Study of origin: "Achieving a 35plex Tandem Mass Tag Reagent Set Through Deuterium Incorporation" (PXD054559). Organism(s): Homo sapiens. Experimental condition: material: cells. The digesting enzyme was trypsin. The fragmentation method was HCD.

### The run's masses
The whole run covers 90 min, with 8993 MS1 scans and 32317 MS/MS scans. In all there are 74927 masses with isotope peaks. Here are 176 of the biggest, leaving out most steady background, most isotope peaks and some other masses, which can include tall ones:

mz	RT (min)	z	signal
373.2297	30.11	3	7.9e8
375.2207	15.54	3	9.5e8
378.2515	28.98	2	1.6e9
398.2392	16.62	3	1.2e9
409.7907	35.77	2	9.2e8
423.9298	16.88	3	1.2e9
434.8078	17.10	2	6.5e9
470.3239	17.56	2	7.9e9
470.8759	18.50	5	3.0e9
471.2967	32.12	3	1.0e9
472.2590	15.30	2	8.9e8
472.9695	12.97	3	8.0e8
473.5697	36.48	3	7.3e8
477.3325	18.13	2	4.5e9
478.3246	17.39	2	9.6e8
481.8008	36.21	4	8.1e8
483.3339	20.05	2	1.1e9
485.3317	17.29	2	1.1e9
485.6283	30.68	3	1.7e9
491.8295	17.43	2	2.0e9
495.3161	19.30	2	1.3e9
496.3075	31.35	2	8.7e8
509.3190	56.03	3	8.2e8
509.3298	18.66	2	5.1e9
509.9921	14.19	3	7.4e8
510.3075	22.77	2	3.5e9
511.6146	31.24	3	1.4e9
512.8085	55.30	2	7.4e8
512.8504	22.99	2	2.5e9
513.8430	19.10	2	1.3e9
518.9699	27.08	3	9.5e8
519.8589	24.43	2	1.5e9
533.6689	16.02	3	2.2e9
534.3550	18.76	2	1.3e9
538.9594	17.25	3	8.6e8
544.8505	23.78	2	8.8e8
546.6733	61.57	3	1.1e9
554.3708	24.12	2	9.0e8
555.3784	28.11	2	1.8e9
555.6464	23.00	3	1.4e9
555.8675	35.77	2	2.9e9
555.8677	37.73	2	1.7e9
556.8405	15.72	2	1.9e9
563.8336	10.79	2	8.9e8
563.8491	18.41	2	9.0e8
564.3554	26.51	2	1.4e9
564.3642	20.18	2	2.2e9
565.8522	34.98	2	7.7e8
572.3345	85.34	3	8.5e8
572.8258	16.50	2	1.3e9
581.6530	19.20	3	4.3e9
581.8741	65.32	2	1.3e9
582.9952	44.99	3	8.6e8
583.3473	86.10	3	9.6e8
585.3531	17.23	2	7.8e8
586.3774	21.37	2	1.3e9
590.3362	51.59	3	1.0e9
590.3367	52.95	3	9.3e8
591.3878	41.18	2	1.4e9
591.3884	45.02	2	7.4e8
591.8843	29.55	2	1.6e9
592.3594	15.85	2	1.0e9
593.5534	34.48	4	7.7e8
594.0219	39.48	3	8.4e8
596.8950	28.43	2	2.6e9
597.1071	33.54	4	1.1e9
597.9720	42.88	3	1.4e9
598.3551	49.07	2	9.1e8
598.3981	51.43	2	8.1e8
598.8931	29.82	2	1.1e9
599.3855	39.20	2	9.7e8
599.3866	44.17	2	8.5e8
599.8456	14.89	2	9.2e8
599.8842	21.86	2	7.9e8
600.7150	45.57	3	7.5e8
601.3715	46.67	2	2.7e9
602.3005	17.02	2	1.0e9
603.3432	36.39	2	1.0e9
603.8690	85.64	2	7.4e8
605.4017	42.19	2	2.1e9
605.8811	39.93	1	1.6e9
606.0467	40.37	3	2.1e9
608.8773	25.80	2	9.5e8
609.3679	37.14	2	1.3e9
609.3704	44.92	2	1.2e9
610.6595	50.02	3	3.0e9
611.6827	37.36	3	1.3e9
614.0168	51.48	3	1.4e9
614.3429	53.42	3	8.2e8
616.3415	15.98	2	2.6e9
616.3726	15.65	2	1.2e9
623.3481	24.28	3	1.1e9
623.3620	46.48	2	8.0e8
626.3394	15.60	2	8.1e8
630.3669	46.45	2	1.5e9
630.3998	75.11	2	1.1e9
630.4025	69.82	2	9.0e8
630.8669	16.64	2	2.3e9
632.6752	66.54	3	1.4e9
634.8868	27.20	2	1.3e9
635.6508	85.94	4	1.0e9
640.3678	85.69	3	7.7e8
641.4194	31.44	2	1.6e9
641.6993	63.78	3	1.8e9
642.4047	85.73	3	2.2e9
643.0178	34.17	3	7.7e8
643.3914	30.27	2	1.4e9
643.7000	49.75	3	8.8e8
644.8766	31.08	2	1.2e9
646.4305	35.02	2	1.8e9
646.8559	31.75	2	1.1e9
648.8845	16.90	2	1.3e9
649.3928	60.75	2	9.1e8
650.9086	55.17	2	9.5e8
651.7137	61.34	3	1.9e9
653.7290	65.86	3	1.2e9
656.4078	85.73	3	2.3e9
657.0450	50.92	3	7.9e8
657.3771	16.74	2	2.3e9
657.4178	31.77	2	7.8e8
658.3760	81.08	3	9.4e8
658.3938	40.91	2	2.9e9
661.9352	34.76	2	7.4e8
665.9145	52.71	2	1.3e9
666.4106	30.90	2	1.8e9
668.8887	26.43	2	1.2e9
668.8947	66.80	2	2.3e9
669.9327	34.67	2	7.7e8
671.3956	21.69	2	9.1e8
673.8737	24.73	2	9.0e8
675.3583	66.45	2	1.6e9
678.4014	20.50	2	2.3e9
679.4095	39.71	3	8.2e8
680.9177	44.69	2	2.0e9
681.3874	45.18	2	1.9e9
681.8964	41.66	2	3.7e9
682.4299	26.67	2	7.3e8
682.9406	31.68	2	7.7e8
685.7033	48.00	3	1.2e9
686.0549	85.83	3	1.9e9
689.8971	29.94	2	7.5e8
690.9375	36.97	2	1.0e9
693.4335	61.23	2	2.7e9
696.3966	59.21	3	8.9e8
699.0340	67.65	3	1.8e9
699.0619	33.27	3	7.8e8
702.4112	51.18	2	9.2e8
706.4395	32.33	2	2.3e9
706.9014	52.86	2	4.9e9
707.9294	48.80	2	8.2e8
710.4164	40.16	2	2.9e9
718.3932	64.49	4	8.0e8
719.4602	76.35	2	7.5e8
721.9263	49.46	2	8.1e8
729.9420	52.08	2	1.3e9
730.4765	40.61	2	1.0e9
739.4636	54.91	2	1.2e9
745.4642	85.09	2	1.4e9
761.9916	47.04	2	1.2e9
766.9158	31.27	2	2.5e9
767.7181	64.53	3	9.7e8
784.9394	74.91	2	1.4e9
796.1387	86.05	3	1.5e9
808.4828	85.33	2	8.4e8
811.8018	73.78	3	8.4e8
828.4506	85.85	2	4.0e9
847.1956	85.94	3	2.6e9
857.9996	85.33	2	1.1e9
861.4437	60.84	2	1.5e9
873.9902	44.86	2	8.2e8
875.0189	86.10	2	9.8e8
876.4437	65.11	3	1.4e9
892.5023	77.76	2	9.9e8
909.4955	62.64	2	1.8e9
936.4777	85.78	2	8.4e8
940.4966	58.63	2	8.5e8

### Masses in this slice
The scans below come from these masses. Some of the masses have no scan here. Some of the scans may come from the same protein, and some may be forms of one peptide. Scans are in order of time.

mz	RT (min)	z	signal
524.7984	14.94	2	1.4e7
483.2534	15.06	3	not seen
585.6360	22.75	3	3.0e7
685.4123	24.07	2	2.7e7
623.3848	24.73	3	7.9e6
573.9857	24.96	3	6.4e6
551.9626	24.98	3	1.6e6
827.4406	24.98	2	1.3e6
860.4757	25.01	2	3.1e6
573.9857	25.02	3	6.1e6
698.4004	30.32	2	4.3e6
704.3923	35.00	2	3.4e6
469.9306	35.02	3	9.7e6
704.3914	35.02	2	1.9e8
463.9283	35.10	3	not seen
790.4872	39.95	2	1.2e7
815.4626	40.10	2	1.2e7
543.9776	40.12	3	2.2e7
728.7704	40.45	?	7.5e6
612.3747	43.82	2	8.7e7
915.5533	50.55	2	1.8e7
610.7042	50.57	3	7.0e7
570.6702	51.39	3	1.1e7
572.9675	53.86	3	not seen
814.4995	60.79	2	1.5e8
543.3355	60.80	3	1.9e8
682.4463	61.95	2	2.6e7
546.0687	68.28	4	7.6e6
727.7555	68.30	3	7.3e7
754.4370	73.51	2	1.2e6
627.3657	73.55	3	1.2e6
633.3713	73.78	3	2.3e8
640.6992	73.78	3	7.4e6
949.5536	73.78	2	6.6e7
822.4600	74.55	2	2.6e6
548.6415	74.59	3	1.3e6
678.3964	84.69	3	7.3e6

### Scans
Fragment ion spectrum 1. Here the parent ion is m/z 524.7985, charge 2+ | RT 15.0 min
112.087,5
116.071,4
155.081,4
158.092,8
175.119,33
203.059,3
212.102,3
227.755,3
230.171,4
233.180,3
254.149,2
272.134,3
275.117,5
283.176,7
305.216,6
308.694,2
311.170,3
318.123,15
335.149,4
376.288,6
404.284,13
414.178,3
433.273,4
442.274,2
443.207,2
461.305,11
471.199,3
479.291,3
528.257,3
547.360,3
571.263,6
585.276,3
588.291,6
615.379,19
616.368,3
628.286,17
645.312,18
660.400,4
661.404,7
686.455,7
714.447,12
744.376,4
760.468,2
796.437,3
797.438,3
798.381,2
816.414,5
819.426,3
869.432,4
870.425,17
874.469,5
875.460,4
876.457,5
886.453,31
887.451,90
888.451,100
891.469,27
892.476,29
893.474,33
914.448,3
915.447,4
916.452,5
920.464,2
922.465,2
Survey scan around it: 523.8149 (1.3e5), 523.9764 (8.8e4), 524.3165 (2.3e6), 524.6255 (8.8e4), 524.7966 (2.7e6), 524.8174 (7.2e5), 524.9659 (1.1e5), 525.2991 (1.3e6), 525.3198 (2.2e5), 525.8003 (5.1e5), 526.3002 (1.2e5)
Sequence: (+304.21)-VGPGVC(+57.02)R
Confidence in the match: probable, 95%
Peak assignments: 175.119: y1; 335.149: y2; 588.291: y5; 645.312: y6; 404.284: b1; 461.305: b2; 615.379: b4; 714.447: b5; 874.469: b6; 158.092: y1-17; 318.123: y2-17; 571.263: y5-17; 628.286: y6-17; 376.288: a1; 686.455: a5; 212.102: internal-GPG; 254.149: internal-PGV; 311.170: internal-GPGV; 414.178: internal-PGVC(+57.02); 112.087: imm. R-17; 305.216: intact tag

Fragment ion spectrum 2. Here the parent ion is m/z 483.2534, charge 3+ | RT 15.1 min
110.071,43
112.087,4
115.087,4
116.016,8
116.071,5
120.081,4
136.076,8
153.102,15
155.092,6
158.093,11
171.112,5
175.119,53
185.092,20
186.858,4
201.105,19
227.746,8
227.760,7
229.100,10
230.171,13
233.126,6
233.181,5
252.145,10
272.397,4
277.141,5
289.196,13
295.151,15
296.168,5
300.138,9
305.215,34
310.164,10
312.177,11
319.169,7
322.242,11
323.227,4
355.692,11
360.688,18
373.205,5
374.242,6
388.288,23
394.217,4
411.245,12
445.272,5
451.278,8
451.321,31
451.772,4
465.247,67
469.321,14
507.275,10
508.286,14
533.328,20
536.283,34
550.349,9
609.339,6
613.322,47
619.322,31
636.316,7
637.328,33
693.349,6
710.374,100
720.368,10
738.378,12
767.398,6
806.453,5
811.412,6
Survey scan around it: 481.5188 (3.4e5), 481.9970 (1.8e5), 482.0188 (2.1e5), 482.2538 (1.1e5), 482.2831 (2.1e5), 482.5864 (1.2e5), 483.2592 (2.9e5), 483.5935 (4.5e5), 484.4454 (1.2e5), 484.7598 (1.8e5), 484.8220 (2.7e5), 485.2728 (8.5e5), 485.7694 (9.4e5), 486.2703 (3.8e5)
Sequence: (+304.21)-C(+57.02)ATTPMAVHR
Confidence in the match: secure, 99%
Peak assignments: 175.119: y1; 312.177: y2; 411.245: y3; 613.322: y5; 710.374: y6; 355.692: y6^2+; 465.247: b1; 536.283: b2; 637.328: b3; 738.378: b4; 158.093: y1-17; 295.151: y2-17; 394.217: y3-17; 693.349: y6-17; 619.322: b3-18; 720.368: b4-18; 508.286: a2; 609.339: a3; 171.112: internal-AV; 201.105: internal-PM-28; 229.100: internal-PM; 300.138: internal-PMA; 110.071: imm. H; 112.087: imm. R-17; 305.215: intact tag

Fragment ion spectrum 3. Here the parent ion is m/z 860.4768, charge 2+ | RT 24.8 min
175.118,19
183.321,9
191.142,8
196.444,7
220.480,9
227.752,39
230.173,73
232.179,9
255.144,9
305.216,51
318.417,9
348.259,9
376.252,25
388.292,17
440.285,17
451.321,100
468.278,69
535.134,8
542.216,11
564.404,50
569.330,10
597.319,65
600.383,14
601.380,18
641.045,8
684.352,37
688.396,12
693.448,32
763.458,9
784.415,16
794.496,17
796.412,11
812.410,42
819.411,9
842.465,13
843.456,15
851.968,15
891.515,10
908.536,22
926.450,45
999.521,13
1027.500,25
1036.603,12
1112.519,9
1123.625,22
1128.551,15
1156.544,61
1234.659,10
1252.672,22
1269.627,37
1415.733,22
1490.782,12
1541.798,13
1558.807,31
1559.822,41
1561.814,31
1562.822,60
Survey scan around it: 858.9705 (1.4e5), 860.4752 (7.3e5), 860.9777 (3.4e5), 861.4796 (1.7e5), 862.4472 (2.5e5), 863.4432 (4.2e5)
Sequence: (+304.21)-YESQNTELK(+304.21)
Confidence in the match: secure, 99%
Peak assignments: 451.321: y1; 564.404: y2; 693.448: y3; 794.496: y4; 908.536: y5; 1036.603: y6; 1123.625: y7; 1252.672: y8; 468.278: b1; 597.319: b2; 684.352: b3; 812.410: b4; 926.450: b5; 1027.500: b6; 1156.544: b7; 1269.627: b8; 891.515: y5-17; 1234.659: y8-18; 440.285: a1; 569.330: a2; 784.415: a4; 1128.551: a7; 851.968: p-17^2+; 305.216: intact tag

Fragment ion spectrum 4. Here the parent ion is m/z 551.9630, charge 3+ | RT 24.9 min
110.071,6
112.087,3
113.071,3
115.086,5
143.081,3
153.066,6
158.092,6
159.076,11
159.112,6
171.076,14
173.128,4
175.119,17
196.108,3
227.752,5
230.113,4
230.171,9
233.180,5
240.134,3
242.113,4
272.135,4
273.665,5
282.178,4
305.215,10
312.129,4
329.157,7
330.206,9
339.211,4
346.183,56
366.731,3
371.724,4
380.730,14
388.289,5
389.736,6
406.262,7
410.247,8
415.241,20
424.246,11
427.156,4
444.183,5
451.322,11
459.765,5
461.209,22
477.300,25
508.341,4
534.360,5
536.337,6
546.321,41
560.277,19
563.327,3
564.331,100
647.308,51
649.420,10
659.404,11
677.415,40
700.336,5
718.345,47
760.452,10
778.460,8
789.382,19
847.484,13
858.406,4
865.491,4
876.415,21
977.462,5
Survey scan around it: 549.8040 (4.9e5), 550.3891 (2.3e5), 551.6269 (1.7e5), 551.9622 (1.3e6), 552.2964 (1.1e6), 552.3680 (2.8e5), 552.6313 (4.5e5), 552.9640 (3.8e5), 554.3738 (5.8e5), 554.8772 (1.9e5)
Sequence: (+304.21)-TASLTSAASVDGNR
Confidence in the match: secure, 99%
Peak assignments: 175.119: y1; 346.183: y3; 461.209: y4; 560.277: y5; 647.308: y6; 718.345: y7; 789.382: y8; 876.415: y9; 977.462: y10; 406.262: b1; 477.300: b2; 564.331: b3; 677.415: b4; 778.460: b5; 865.491: b6; 158.092: y1-17; 272.135: y2-17; 329.157: y3-17; 444.183: y4-17; 700.336: y7-18; 858.406: y9-18; 546.321: b3-18; 659.404: b4-18; 760.452: b5-18; 847.484: b6-18; 536.337: a3; 649.420: a4; 115.086: internal-AA-28; 143.081: internal-AA; 159.076: internal-AS; 230.113: internal-SAA; 112.087: imm. R-17; 305.215: intact tag

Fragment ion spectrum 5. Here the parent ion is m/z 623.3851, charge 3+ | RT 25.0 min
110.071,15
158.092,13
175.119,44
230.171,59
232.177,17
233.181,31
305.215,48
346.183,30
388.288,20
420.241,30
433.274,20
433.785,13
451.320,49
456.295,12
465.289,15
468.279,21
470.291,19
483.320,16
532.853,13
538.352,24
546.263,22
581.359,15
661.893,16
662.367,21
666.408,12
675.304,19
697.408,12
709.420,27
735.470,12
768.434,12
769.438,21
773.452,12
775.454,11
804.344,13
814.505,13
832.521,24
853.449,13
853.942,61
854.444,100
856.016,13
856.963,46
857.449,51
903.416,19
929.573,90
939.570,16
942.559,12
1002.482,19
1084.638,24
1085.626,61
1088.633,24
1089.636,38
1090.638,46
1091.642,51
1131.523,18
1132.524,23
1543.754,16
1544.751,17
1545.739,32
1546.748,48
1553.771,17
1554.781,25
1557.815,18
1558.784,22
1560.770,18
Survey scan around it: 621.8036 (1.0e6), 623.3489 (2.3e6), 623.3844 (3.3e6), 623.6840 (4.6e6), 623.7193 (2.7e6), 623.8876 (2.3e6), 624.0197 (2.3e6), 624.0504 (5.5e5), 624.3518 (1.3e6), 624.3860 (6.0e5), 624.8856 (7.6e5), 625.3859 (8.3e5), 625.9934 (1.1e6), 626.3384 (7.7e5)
Sequence: (+304.21)-DSK(+304.21)PPGNLK(+304.21)
Confidence in the match: secure, 99%
Peak assignments: 451.320: y1; 735.470: y4; 832.521: y5; 929.573: y6; 465.289: y6^2+; 420.241: b1; 939.570: b3; 470.291: b3^2+; 709.420: b8^2+; 305.215: intact tag

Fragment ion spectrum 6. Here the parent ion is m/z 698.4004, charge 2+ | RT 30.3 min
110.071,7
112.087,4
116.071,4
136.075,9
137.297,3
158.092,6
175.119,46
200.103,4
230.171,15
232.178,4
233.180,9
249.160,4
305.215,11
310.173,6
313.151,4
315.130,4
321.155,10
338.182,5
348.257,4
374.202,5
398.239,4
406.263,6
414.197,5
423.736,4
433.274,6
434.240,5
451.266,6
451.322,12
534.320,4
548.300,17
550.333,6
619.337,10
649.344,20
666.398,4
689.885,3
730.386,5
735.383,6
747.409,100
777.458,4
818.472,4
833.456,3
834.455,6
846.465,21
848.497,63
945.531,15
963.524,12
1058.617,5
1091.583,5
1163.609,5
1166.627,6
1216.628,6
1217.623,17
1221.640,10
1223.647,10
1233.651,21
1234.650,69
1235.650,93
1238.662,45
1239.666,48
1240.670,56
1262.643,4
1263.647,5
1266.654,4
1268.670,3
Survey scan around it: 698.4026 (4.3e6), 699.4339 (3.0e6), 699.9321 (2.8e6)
Sequence: (+304.21)-QDAQVVLYR
Confidence in the match: secure, 99%
Peak assignments: 175.119: y1; 338.182: y2; 451.266: y3; 550.333: y4; 777.458: y6; 848.497: y7; 963.524: y8; 433.274: b1; 548.300: b2; 619.337: b3; 846.465: b5; 945.531: b6; 1058.617: b7; 158.092: y1-17; 321.155: y2-17; 434.240: y3-17; 818.472: a5; 689.885: p-17^2+; 315.130: internal-DAQ; 398.239: internal-AQVV; 414.197: internal-DAQV; 112.087: imm. R-17; 136.075: imm. Y; 305.215: intact tag

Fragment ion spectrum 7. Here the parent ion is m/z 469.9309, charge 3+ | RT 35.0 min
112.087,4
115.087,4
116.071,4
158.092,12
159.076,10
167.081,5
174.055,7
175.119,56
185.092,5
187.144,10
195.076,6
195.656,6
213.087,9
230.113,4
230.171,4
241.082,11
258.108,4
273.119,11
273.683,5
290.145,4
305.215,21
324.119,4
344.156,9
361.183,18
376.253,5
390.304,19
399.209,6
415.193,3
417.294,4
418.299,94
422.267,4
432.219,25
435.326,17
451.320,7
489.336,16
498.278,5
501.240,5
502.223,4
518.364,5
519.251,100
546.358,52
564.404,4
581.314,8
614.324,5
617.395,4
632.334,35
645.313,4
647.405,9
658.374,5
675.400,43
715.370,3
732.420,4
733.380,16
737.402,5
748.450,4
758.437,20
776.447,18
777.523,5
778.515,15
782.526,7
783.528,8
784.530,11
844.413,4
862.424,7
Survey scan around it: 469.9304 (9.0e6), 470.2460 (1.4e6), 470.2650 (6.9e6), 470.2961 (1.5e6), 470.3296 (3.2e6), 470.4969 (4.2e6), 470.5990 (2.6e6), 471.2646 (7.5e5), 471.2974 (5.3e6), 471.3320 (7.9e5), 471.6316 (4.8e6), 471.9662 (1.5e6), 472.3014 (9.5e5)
Sequence: (+304.21)-LQETLSAADR
Confidence in the match: secure, 99%
Peak assignments: 175.119: y1; 290.145: y2; 361.183: y3; 432.219: y4; 519.251: y5; 632.334: y6; 733.380: y7; 862.424: y8; 418.299: b1; 546.358: b2; 675.400: b3; 776.447: b4; 158.092: y1-17; 273.119: y2-17; 344.156: y3-17; 415.193: y4-17; 501.240: y5-18; 502.223: y5-17; 614.324: y6-18; 715.370: y7-18; 844.413: y8-18; 658.374: b3-17; 758.437: b4-18; 390.304: a1; 518.364: a2; 647.405: a3; 748.450: a4; 159.076: internal-SA; 230.113: internal-SAA; 258.108: internal-QE; 112.087: imm. R-17; 305.215: intact tag

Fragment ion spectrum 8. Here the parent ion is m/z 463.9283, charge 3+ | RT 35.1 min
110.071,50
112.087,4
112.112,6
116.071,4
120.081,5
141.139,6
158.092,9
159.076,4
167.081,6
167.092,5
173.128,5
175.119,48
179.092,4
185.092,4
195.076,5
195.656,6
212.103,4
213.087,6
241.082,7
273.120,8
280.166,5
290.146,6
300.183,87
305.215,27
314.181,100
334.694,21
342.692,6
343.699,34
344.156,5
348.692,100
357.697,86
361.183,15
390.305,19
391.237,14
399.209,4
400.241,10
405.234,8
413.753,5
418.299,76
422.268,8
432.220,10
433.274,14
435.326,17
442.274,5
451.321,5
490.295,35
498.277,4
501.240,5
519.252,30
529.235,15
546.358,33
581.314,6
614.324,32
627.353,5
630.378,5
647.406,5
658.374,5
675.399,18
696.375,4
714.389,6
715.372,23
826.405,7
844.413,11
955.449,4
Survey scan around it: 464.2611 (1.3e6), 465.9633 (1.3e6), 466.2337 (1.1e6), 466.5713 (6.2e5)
Sequence: (+304.21)-LQET(-18.01)LSAADR
Confidence in the match: uncertain, 45%
Alternative assignments: (+304.21)-LQETLS(-18.01)AADR, outside chance, 25%
Same sequence; the site is what is uncertain.
Peak assignments for the leading candidate: 175.119: y1; 290.146: y2; 361.183: y3; 432.220: y4; 519.252: y5; 715.372: y7; 844.413: y8; 418.299: b1; 546.358: b2; 675.399: b3; 158.092: y1-17; 273.120: y2-17; 344.156: y3-17; 501.240: y5-18; 614.324: y6-18; 826.405: y8-18; 955.449: y9-17; 658.374: b3-17; 390.305: a1; 647.406: a3; 112.087: imm. R-17; 305.215: intact tag

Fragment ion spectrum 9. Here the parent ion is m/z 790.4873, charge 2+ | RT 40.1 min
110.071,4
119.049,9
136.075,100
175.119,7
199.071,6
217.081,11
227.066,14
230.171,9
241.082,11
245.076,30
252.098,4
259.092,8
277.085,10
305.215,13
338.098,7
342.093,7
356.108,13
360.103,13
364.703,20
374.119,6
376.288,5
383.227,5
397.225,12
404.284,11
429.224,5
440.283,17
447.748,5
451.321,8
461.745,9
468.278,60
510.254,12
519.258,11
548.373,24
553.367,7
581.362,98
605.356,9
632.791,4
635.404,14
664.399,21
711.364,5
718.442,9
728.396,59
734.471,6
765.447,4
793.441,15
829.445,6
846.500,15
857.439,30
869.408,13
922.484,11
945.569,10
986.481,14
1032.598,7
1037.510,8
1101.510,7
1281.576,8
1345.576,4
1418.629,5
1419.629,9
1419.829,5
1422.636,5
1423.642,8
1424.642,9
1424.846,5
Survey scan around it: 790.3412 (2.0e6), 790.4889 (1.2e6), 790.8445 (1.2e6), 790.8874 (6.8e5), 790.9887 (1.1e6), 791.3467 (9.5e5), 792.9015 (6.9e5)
Sequence: (+304.21)-VSNLQVSPK(+304.21)
Confidence in the match: probable, 90%
Peak assignments: 451.321: y1; 548.373: y2; 635.404: y3; 734.471: y4; 404.284: b1; 605.356: b3; 718.442: b4; 846.500: b5; 945.569: b6; 1032.598: b7; 376.288: a1; 305.215: intact tag

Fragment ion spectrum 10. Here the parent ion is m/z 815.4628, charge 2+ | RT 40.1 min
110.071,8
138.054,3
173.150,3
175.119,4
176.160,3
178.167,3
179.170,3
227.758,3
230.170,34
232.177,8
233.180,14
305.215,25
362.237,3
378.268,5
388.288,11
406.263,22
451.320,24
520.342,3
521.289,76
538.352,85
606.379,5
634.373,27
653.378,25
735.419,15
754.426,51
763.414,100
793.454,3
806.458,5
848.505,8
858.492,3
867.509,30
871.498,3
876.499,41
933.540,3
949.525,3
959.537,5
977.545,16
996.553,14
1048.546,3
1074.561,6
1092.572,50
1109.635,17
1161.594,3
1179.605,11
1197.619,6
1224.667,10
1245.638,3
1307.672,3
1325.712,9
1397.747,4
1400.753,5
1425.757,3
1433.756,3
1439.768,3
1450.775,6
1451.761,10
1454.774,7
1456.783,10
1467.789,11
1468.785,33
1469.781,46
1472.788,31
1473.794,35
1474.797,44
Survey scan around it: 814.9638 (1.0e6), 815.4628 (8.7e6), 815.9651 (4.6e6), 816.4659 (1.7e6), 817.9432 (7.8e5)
Sequence: (+304.21)-TDLEITDSK(+304.21)
Confidence in the match: secure, 99%
Peak assignments: 451.320: y1; 538.352: y2; 653.378: y3; 754.426: y4; 867.509: y5; 996.553: y6; 1109.635: y7; 1224.667: y8; 406.263: b1; 521.289: b2; 634.373: b3; 763.414: b4; 876.499: b5; 977.545: b6; 1092.572: b7; 1179.605: b8; 520.342: y2-18; 858.492: b5-18; 959.537: b6-18; 1074.561: b7-18; 1161.594: b8-18; 378.268: a1; 606.379: a3; 735.419: a4; 848.505: a5; 806.458: p-18^2+; 305.215: intact tag

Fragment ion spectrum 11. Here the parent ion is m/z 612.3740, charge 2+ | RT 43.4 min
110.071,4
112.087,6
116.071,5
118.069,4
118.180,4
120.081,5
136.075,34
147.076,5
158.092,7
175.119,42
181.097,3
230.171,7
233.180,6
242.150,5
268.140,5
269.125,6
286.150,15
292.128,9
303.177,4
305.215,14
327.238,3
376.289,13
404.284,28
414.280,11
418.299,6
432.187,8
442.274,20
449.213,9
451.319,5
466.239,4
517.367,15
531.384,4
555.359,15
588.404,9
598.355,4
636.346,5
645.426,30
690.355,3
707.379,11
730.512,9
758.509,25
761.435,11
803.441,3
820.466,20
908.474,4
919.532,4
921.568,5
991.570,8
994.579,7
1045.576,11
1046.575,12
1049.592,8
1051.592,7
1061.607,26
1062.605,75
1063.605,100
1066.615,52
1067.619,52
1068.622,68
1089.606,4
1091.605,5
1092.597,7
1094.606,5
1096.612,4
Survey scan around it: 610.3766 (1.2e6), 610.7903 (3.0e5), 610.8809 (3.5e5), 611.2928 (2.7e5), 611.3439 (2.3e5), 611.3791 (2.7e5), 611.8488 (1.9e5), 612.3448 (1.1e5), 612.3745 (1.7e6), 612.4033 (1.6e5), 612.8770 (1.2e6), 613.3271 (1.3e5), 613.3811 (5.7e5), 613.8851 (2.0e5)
Sequence: (+304.21)-VIAGLYQR
Confidence in the match: secure, 99%
Peak assignments: 175.119: y1; 303.177: y2; 466.239: y3; 636.346: y5; 707.379: y6; 820.466: y7; 404.284: b1; 517.367: b2; 588.404: b3; 645.426: b4; 758.509: b5; 921.568: b6; 158.092: y1-17; 286.150: y2-17; 449.213: y3-17; 690.355: y6-17; 803.441: y7-17; 376.289: a1; 730.512: a5; 242.150: internal-IAG; 112.087: imm. R-17; 136.075: imm. Y; 305.215: intact tag

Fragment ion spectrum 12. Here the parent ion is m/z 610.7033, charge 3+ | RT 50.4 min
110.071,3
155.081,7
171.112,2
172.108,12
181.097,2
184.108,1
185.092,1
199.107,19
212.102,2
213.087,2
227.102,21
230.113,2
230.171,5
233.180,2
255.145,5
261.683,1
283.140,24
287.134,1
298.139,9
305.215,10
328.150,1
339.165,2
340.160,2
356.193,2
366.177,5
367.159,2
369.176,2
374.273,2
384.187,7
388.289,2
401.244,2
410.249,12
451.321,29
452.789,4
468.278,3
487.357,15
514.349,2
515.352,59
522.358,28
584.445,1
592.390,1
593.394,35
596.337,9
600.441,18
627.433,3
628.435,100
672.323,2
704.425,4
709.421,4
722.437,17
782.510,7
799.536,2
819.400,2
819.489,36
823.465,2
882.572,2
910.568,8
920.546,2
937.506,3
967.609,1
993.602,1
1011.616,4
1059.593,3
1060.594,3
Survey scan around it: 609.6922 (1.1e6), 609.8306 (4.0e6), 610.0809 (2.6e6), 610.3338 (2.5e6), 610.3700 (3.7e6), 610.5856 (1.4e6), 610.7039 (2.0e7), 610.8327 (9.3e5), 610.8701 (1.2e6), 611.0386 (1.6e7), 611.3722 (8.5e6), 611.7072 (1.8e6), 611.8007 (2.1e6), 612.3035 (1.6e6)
Sequence: (+304.21)-PLLPGQTPEAAK(+304.21)
Confidence in the match: secure, 99%
Peak assignments: 451.321: y1; 522.358: y2; 261.683: y2^2+; 593.394: y3; 722.437: y4; 819.489: y5; 410.249: y5^2+; 920.546: y6; 515.352: b2; 628.435: b3; 782.510: b5; 910.568: b6; 1011.616: b7; 704.425: y4-18; 401.244: y5-18^2+; 993.602: b7-18; 374.273: a1; 487.357: a2; 600.441: a3; 882.572: a6; 155.081: internal-PG; 171.112: internal-TP-28; 181.097: internal-TP-18; 199.107: internal-TP; 212.102: internal-QT-18; 227.102: internal-PE; 230.113: internal-QT; 283.140: internal-PGQ; 287.134: internal-GQT; 298.139: internal-PEA; 328.150: internal-TPE; 369.176: internal-PEAA; 384.187: internal-PGQT; 305.215: intact tag

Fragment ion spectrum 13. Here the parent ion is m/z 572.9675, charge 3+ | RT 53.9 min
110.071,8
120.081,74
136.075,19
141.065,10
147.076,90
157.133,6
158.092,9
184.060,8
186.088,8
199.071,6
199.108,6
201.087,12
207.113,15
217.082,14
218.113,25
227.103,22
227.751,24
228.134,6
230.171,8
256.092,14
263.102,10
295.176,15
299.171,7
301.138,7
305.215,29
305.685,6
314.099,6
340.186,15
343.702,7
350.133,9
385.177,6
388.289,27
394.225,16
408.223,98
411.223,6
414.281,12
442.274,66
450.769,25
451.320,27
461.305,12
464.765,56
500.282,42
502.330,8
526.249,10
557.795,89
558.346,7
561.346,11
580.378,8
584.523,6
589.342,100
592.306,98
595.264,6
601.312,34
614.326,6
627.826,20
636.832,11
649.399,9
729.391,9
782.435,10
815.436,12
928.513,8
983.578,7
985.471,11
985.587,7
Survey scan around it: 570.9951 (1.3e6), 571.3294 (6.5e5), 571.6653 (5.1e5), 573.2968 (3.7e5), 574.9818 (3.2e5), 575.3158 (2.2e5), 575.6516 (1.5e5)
Sequence: (+304.21)-HFPELADSAINAQ
Confidence in the match: secure, 99%
Peak assignments: 147.076: y1; 218.113: y2; 442.274: b1; 589.342: b2; 295.176: b2^2+; 343.702: b3^2+; 815.436: b4; 408.223: b4^2+; 928.513: b5; 464.765: b5^2+; 500.282: b6^2+; 557.795: b7^2+; 601.312: b8^2+; 636.832: b9^2+; 201.087: y2-17; 592.306: b8-18^2+; 627.826: b9-18^2+; 414.281: a1; 561.346: a2; 158.092: internal-NA-28; 186.088: internal-NA; 199.108: internal-PE-28; 227.103: internal-PE; 228.134: internal-IN; 299.171: internal-AIN; 340.186: internal-PEL; 411.223: internal-PELA; 526.249: internal-PELAD; 110.071: imm. H; 120.081: imm. F; 305.215: intact tag

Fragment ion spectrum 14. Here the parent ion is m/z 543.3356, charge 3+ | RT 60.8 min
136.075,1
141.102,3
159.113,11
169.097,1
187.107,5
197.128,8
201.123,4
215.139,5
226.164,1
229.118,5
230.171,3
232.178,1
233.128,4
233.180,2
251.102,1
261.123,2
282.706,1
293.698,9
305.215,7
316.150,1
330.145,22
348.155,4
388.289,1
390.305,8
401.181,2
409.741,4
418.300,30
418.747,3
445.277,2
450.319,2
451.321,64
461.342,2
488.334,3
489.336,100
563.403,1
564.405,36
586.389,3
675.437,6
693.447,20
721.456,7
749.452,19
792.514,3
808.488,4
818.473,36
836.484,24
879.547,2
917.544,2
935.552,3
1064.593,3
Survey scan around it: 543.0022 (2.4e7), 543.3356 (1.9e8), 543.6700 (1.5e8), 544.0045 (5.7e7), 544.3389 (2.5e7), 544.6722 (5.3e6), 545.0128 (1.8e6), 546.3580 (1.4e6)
Sequence: (+304.21)-IAPYSVEIK(+304.21)
Confidence in the match: secure, 99%
Peak assignments: 451.321: y1; 226.164: y1^2+; 564.405: y2; 282.706: y2^2+; 693.447: y3; 792.514: y4; 879.547: y5; 418.300: b1; 489.336: b2; 586.389: b3; 749.452: b4; 836.484: b5; 935.552: b6; 1064.593: b7; 675.437: y3-18; 818.473: b5-18; 917.544: b6-18; 390.305: a1; 461.342: a2; 721.456: a4; 808.488: a5; 141.102: internal-AP-28; 159.113: internal-SV-28; 169.097: internal-AP; 187.107: internal-SV; 201.123: internal-VE-28; 229.118: internal-VE; 233.128: internal-PY-28; 251.102: internal-YS; 261.123: internal-PY; 316.150: internal-SVE; 330.145: internal-PYS-18; 348.155: internal-PYS; 136.075: imm. Y; 305.215: intact tag

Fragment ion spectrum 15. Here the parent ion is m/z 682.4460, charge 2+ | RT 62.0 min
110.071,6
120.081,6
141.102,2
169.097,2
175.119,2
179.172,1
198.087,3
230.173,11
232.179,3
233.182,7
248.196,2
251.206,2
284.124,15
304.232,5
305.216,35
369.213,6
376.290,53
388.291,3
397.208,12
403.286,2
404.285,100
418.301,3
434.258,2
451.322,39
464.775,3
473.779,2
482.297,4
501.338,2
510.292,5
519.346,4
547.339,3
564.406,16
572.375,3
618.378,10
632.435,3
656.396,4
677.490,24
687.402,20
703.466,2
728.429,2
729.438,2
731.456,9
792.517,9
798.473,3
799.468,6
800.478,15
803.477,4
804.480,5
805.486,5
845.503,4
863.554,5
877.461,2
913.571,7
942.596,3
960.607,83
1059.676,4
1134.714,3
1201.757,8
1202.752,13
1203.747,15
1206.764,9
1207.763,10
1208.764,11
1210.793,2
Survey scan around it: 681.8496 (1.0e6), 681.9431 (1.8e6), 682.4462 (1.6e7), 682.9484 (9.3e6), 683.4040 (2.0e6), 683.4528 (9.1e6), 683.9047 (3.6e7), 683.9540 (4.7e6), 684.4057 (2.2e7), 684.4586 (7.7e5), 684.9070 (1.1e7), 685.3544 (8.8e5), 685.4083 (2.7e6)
Sequence: (+304.21)-VPADLLK(+304.21)
Confidence in the match: secure, 99%
Peak assignments: 451.322: y1; 564.406: y2; 677.490: y3; 792.517: y4; 863.554: y5; 960.607: y6; 404.285: b1; 501.338: b2; 572.375: b3; 687.402: b4; 913.571: b6; 942.596: y6-18; 376.290: a1; 141.102: internal-PA-28; 169.097: internal-PA; 284.124: internal-PAD; 397.208: internal-PADL; 510.292: internal-PADLL; 305.216: intact tag

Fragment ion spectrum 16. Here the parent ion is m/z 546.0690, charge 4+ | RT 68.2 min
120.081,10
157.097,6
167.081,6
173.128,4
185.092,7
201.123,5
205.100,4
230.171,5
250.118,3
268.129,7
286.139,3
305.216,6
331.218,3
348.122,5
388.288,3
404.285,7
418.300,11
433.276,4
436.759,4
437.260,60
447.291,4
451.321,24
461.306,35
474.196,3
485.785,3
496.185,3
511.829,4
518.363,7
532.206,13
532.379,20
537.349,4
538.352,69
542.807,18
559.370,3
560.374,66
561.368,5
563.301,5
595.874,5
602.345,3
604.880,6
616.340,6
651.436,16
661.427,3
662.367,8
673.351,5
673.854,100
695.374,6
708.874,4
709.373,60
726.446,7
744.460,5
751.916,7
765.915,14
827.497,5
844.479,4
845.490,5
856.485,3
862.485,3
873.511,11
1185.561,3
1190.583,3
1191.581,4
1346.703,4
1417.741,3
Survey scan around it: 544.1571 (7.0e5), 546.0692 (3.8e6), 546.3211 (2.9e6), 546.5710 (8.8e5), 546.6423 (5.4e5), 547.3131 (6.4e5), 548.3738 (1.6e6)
Sequence: (+304.21)-SLRPDPNFDALISK(+304.21)
Confidence in the match: secure, 99%
Peak assignments: 451.321: y1; 538.352: y2; 651.436: y3; 661.427: b3; 331.218: b3^2+; 873.511: b5; 437.260: b5^2+; 485.785: b6^2+; 542.807: b7^2+; 616.340: b8^2+; 1346.703: b9; 673.854: b9^2+; 1417.741: b10; 709.373: b10^2+; 765.915: b11^2+; 751.916: y11-18^2+; 856.485: b5-17; 173.128: internal-IS-28; 201.123: internal-IS; 474.196: internal-DPNF; 120.081: imm. F; 305.216: intact tag

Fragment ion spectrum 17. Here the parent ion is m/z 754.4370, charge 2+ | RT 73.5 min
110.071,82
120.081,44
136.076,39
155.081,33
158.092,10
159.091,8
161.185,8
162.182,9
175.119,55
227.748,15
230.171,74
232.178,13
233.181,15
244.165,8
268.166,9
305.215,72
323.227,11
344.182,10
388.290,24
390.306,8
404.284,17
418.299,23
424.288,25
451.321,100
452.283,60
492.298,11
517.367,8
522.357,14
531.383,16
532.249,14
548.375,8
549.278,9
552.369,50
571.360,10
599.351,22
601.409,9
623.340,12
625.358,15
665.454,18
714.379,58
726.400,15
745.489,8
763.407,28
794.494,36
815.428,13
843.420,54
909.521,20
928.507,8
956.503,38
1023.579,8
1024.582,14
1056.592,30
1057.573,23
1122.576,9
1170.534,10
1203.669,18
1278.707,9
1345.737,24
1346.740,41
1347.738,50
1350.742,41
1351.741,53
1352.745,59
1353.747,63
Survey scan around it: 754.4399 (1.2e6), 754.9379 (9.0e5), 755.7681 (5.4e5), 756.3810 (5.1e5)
Sequence: (+304.21)-FFDELTK(+304.21)
Confidence in the match: secure, 99%
Peak assignments: 451.321: y1; 552.369: y2; 665.454: y3; 794.494: y4; 909.521: y5; 1056.592: y6; 452.283: b1; 599.351: b2; 714.379: b3; 843.420: b4; 956.503: b5; 424.288: a1; 571.360: a2; 815.428: a4; 928.507: a5; 344.182: internal-ELT; 120.081: imm. F; 305.215: intact tag

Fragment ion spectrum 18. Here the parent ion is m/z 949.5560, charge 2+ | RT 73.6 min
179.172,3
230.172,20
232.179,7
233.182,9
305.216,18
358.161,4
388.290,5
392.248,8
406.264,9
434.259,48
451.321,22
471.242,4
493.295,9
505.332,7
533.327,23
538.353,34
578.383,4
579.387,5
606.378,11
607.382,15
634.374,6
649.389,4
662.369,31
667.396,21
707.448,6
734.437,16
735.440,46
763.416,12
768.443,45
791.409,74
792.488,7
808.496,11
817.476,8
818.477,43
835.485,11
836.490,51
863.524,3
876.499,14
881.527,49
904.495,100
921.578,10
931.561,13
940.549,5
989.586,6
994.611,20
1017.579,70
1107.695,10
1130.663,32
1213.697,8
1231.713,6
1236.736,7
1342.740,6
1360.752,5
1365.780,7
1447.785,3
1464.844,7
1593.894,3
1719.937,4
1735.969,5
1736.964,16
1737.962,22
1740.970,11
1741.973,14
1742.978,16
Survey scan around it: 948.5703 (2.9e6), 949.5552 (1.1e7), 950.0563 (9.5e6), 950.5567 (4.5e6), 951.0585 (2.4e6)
Sequence: (+304.21)-EVEELILTESK(+304.21)
Confidence in the match: secure, 99%
Peak assignments: 451.321: y1; 538.353: y2; 667.396: y3; 768.443: y4; 881.527: y5; 994.611: y6; 1107.695: y7; 1236.736: y8; 1365.780: y9; 1464.844: y10; 434.259: b1; 533.327: b2; 662.369: b3; 791.409: b4; 904.495: b5; 1017.579: b6; 1130.663: b7; 1231.713: b8; 1360.752: b9; 1447.785: b10; 649.389: y3-18; 863.524: y5-18; 1213.697: b8-18; 1342.740: b9-18; 406.264: a1; 505.332: a2; 634.374: a3; 763.416: a4; 876.499: a5; 989.586: a6; 940.549: p-18^2+; 358.161: internal-VEE; 471.242: internal-VEEL; 305.216: intact tag

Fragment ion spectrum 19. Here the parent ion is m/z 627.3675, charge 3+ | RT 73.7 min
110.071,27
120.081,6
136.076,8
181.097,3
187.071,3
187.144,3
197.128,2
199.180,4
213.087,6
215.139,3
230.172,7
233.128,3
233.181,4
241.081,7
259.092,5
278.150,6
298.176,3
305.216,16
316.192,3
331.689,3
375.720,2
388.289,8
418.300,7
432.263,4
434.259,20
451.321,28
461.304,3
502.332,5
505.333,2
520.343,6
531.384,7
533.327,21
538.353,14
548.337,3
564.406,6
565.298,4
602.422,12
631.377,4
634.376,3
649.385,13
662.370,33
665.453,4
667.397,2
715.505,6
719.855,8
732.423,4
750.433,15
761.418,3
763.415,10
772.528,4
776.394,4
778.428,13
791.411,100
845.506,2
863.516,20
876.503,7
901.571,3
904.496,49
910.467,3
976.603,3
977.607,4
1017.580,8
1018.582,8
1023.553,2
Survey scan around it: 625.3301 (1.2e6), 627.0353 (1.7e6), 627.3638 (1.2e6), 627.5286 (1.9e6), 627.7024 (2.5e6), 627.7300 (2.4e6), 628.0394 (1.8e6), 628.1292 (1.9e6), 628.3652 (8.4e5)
Sequence: no reliable match

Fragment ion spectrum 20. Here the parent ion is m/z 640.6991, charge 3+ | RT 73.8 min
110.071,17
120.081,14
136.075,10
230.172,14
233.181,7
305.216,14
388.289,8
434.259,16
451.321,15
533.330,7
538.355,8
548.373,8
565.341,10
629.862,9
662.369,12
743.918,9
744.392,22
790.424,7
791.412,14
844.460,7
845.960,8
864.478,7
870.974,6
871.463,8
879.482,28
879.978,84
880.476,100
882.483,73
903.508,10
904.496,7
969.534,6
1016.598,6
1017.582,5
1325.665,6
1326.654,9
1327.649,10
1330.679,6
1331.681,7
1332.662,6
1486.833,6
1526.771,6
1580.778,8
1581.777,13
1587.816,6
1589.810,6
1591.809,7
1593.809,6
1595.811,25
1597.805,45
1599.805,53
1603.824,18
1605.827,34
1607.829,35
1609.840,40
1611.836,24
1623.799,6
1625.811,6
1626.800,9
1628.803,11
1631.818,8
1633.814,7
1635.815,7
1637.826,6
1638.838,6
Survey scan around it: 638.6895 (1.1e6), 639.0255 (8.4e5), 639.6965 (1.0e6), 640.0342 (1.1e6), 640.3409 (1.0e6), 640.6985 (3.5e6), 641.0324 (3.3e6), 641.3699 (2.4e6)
Sequence: (+304.21)-EVEELILTESK(+304.21), carrying a sodium ion in place of a proton (+21.982 Da) at an undetermined site
Confidence in the match: uncertain, 40%
Peak assignments: 451.321: y1; 538.355: y2; 790.424: y4; 903.508: y5; 1016.598: y6; 565.341: y7^2+; 629.862: y8^2+; 1486.833: y10; 743.918: y10^2+; 434.259: b1; 533.330: b2; 662.369: b3; 791.412: b4; 904.496: b5; 1017.582: b6; 305.216: intact tag

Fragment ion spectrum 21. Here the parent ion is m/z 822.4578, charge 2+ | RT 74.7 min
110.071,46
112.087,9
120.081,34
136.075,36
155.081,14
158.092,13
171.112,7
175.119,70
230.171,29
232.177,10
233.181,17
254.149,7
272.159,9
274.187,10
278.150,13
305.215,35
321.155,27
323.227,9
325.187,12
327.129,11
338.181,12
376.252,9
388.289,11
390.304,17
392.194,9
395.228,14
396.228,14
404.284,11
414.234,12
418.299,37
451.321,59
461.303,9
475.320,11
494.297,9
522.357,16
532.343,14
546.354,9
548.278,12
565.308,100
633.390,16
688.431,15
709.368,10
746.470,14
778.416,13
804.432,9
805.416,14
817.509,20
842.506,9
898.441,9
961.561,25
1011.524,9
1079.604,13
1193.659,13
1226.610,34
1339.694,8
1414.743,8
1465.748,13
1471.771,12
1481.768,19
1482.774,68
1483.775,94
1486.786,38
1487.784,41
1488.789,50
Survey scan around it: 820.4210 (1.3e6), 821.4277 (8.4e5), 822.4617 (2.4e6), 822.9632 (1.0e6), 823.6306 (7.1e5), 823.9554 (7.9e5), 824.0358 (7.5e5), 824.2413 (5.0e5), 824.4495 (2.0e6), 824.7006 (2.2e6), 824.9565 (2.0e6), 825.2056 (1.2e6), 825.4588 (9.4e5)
Sequence: (+304.21)-LGASLAFN(+0.98)NIYR
Confidence in the match: secure, 99%
Peak assignments: 175.119: y1; 338.181: y2; 565.308: y4; 898.441: y7; 1011.524: y8; 1226.610: y11; 418.299: b1; 475.320: b2; 546.354: b3; 633.390: b4; 746.470: b5; 817.509: b6; 1079.604: b8; 1193.659: b9; 158.092: y1-17; 321.155: y2-17; 548.278: y4-17; 390.304: a1; 254.149: internal-ASL-18; 272.159: internal-ASL; 112.087: imm. R-17; 120.081: imm. F; 136.075: imm. Y; 305.215: intact tag

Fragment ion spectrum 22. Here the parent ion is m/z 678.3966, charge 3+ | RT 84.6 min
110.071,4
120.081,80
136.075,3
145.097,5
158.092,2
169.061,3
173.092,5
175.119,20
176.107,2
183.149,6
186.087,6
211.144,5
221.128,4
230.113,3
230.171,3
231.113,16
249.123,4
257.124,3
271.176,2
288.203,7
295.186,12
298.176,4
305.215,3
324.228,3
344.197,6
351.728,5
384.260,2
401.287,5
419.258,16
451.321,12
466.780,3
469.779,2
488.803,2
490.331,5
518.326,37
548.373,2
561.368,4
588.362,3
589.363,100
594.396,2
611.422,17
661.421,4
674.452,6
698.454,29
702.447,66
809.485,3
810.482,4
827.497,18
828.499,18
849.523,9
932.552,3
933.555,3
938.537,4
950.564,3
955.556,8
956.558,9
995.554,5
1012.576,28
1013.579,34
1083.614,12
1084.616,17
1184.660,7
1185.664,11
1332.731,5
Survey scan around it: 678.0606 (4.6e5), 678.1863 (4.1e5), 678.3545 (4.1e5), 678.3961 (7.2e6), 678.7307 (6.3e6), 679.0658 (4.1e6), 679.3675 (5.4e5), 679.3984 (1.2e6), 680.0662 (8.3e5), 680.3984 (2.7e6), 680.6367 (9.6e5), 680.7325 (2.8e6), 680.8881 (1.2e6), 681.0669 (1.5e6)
Sequence: (+304.21)-NVAIFTAGQESPIILR
Confidence in the match: secure, 99%
Peak assignments: 175.119: y1; 288.203: y2; 401.287: y3; 611.422: y5; 698.454: y6; 827.497: y7; 955.556: y8; 1012.576: y9; 1083.614: y10; 1184.660: y11; 419.258: b1; 518.326: b2; 589.363: b3; 702.447: b4; 950.564: b6; 158.092: y1-17; 271.176: y2-17; 384.260: y3-17; 594.396: y5-17; 809.485: y7-18; 938.537: y8-17; 995.554: y9-17; 932.552: b6-18; 490.331: a2; 561.368: a3; 674.452: a4; 145.097: internal-TA-28; 173.092: internal-TA; 183.149: internal-PI-28; 186.087: internal-GQ; 211.144: internal-PI; 221.128: internal-FT-28; 230.113: internal-TAG; 231.113: internal-FT-18; 249.123: internal-FT; 257.124: internal-AGQ; 298.176: internal-SPI; 324.228: internal-PII; 120.081: imm. F; 305.215: intact tag; 828.499: y7 isotope; 933.555: b6-18 isotope; 956.558: y8 isotope; 1013.579: y9 isotope

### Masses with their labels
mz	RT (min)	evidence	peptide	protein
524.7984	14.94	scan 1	(+304.21)-VGPGVC(+57.02)R	WDR74
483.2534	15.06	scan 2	(+304.21)-C(+57.02)ATTPMAVHR	UBR5
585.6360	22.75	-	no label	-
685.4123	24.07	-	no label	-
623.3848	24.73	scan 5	(+304.21)-DSK(+304.21)PPGNLK(+304.21)	PRKDC
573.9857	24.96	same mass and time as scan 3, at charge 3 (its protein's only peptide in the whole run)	(+304.21)-YESQNTELK(+304.21)	ZNF768 (rests on one peptide)
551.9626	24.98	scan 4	(+304.21)-TASLTSAASVDGNR	NDRG2
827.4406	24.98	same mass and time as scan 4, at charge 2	(+304.21)-TASLTSAASVDGNR	NDRG2
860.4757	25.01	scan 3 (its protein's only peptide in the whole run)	(+304.21)-YESQNTELK(+304.21)	ZNF768 (rests on one peptide)
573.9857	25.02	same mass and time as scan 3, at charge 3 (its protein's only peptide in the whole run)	(+304.21)-YESQNTELK(+304.21)	ZNF768 (rests on one peptide)
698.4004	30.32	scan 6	(+304.21)-QDAQVVLYR	PRKDC
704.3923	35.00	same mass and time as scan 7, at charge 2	(+304.21)-LQETLSAADR	PRKDC
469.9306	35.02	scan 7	(+304.21)-LQETLSAADR	PRKDC
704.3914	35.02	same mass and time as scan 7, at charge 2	(+304.21)-LQETLSAADR	PRKDC
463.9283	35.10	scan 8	(+304.21)-LQET(-18.01)LSAADR (only a guess)	PRKDC, if the peptide is right
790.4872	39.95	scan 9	(+304.21)-VSNLQVSPK(+304.21)	PIK3C2A
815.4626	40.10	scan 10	(+304.21)-TDLEITDSK(+304.21)	PIK3C2A
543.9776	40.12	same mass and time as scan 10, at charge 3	(+304.21)-TDLEITDSK(+304.21)	PIK3C2A
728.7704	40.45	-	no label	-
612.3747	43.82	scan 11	(+304.21)-VIAGLYQR	PRKDC
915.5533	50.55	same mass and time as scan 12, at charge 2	(+304.21)-PLLPGQTPEAAK(+304.21)	NDRG2
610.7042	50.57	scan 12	(+304.21)-PLLPGQTPEAAK(+304.21)	NDRG2
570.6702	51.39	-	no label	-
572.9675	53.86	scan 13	(+304.21)-HFPELADSAINAQ	API5
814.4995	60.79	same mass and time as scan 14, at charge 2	(+304.21)-IAPYSVEIK(+304.21)	PRKDC
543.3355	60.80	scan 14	(+304.21)-IAPYSVEIK(+304.21)	PRKDC
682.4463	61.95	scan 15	(+304.21)-VPADLLK(+304.21)	PRKDC (or a close relative)
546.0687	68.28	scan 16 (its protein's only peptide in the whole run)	(+304.21)-SLRPDPNFDALISK(+304.21)	RNF2 (or a close relative) (rests on one peptide)
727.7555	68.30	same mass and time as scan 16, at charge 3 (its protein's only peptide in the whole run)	(+304.21)-SLRPDPNFDALISK(+304.21)	RNF2 (or a close relative) (rests on one peptide)
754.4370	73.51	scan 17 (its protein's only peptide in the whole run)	(+304.21)-FFDELTK(+304.21)	MPHOSPH9 (rests on one peptide)
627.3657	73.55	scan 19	no label	-
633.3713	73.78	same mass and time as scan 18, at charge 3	(+304.21)-EVEELILTESK(+304.21)	API5
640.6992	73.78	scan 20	(+304.21)-EVEELILTESK(+304.21), carrying a sodium ion in place of a proton (+21.982 Da) at an undetermined site (only a guess)	API5, if the peptide is right
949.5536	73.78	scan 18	(+304.21)-EVEELILTESK(+304.21)	API5
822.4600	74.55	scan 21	(+304.21)-LGASLAFN(+0.98)NIYR	PRKDC
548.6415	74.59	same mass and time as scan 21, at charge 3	(+304.21)-LGASLAFN(+0.98)NIYR	PRKDC
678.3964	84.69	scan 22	(+304.21)-NVAIFTAGQESPIILR	UBR5

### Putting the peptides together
- Scans 2 and 22: 2 peptides of E3 ubiquitin-protein ligase UBR5 (UBR5, O95071). These scans cover residues 798-813 and 2267-2276 of its 2799 residues.
- Scans 4 and 12: 2 peptides of Protein NDRG2 (NDRG2, Q9UN36). These scans cover residues 14-25 and 330-343 of its 371 residues.
- Scans 5, 6, 7, 11, 14, 15 and 21: 7 peptides of DNA-dependent protein kinase catalytic subunit (PRKDC, P78527). These scans cover residues 15-24, 100-108, 1076-1087, 2765-2773, 3373-3380, 3673-3681 and 3878-3884 of its 4128 residues. 1 of the peptides could also come from a close relative. Scan 8 may belong here too.
- Scans 9 and 10: 2 peptides of Phosphatidylinositol 4-phosphate 3-kinase C2 domain-containing subunit alpha (PIK3C2A, O00443). These scans cover residues 244-261 of its 1686 residues.
- Scans 13 and 18: 2 peptides of Apoptosis inhibitor 5 (API5, Q9BZZ5). These scans cover residues 55-67 and 170-180 of its 524 residues. Scan 20 may belong here too.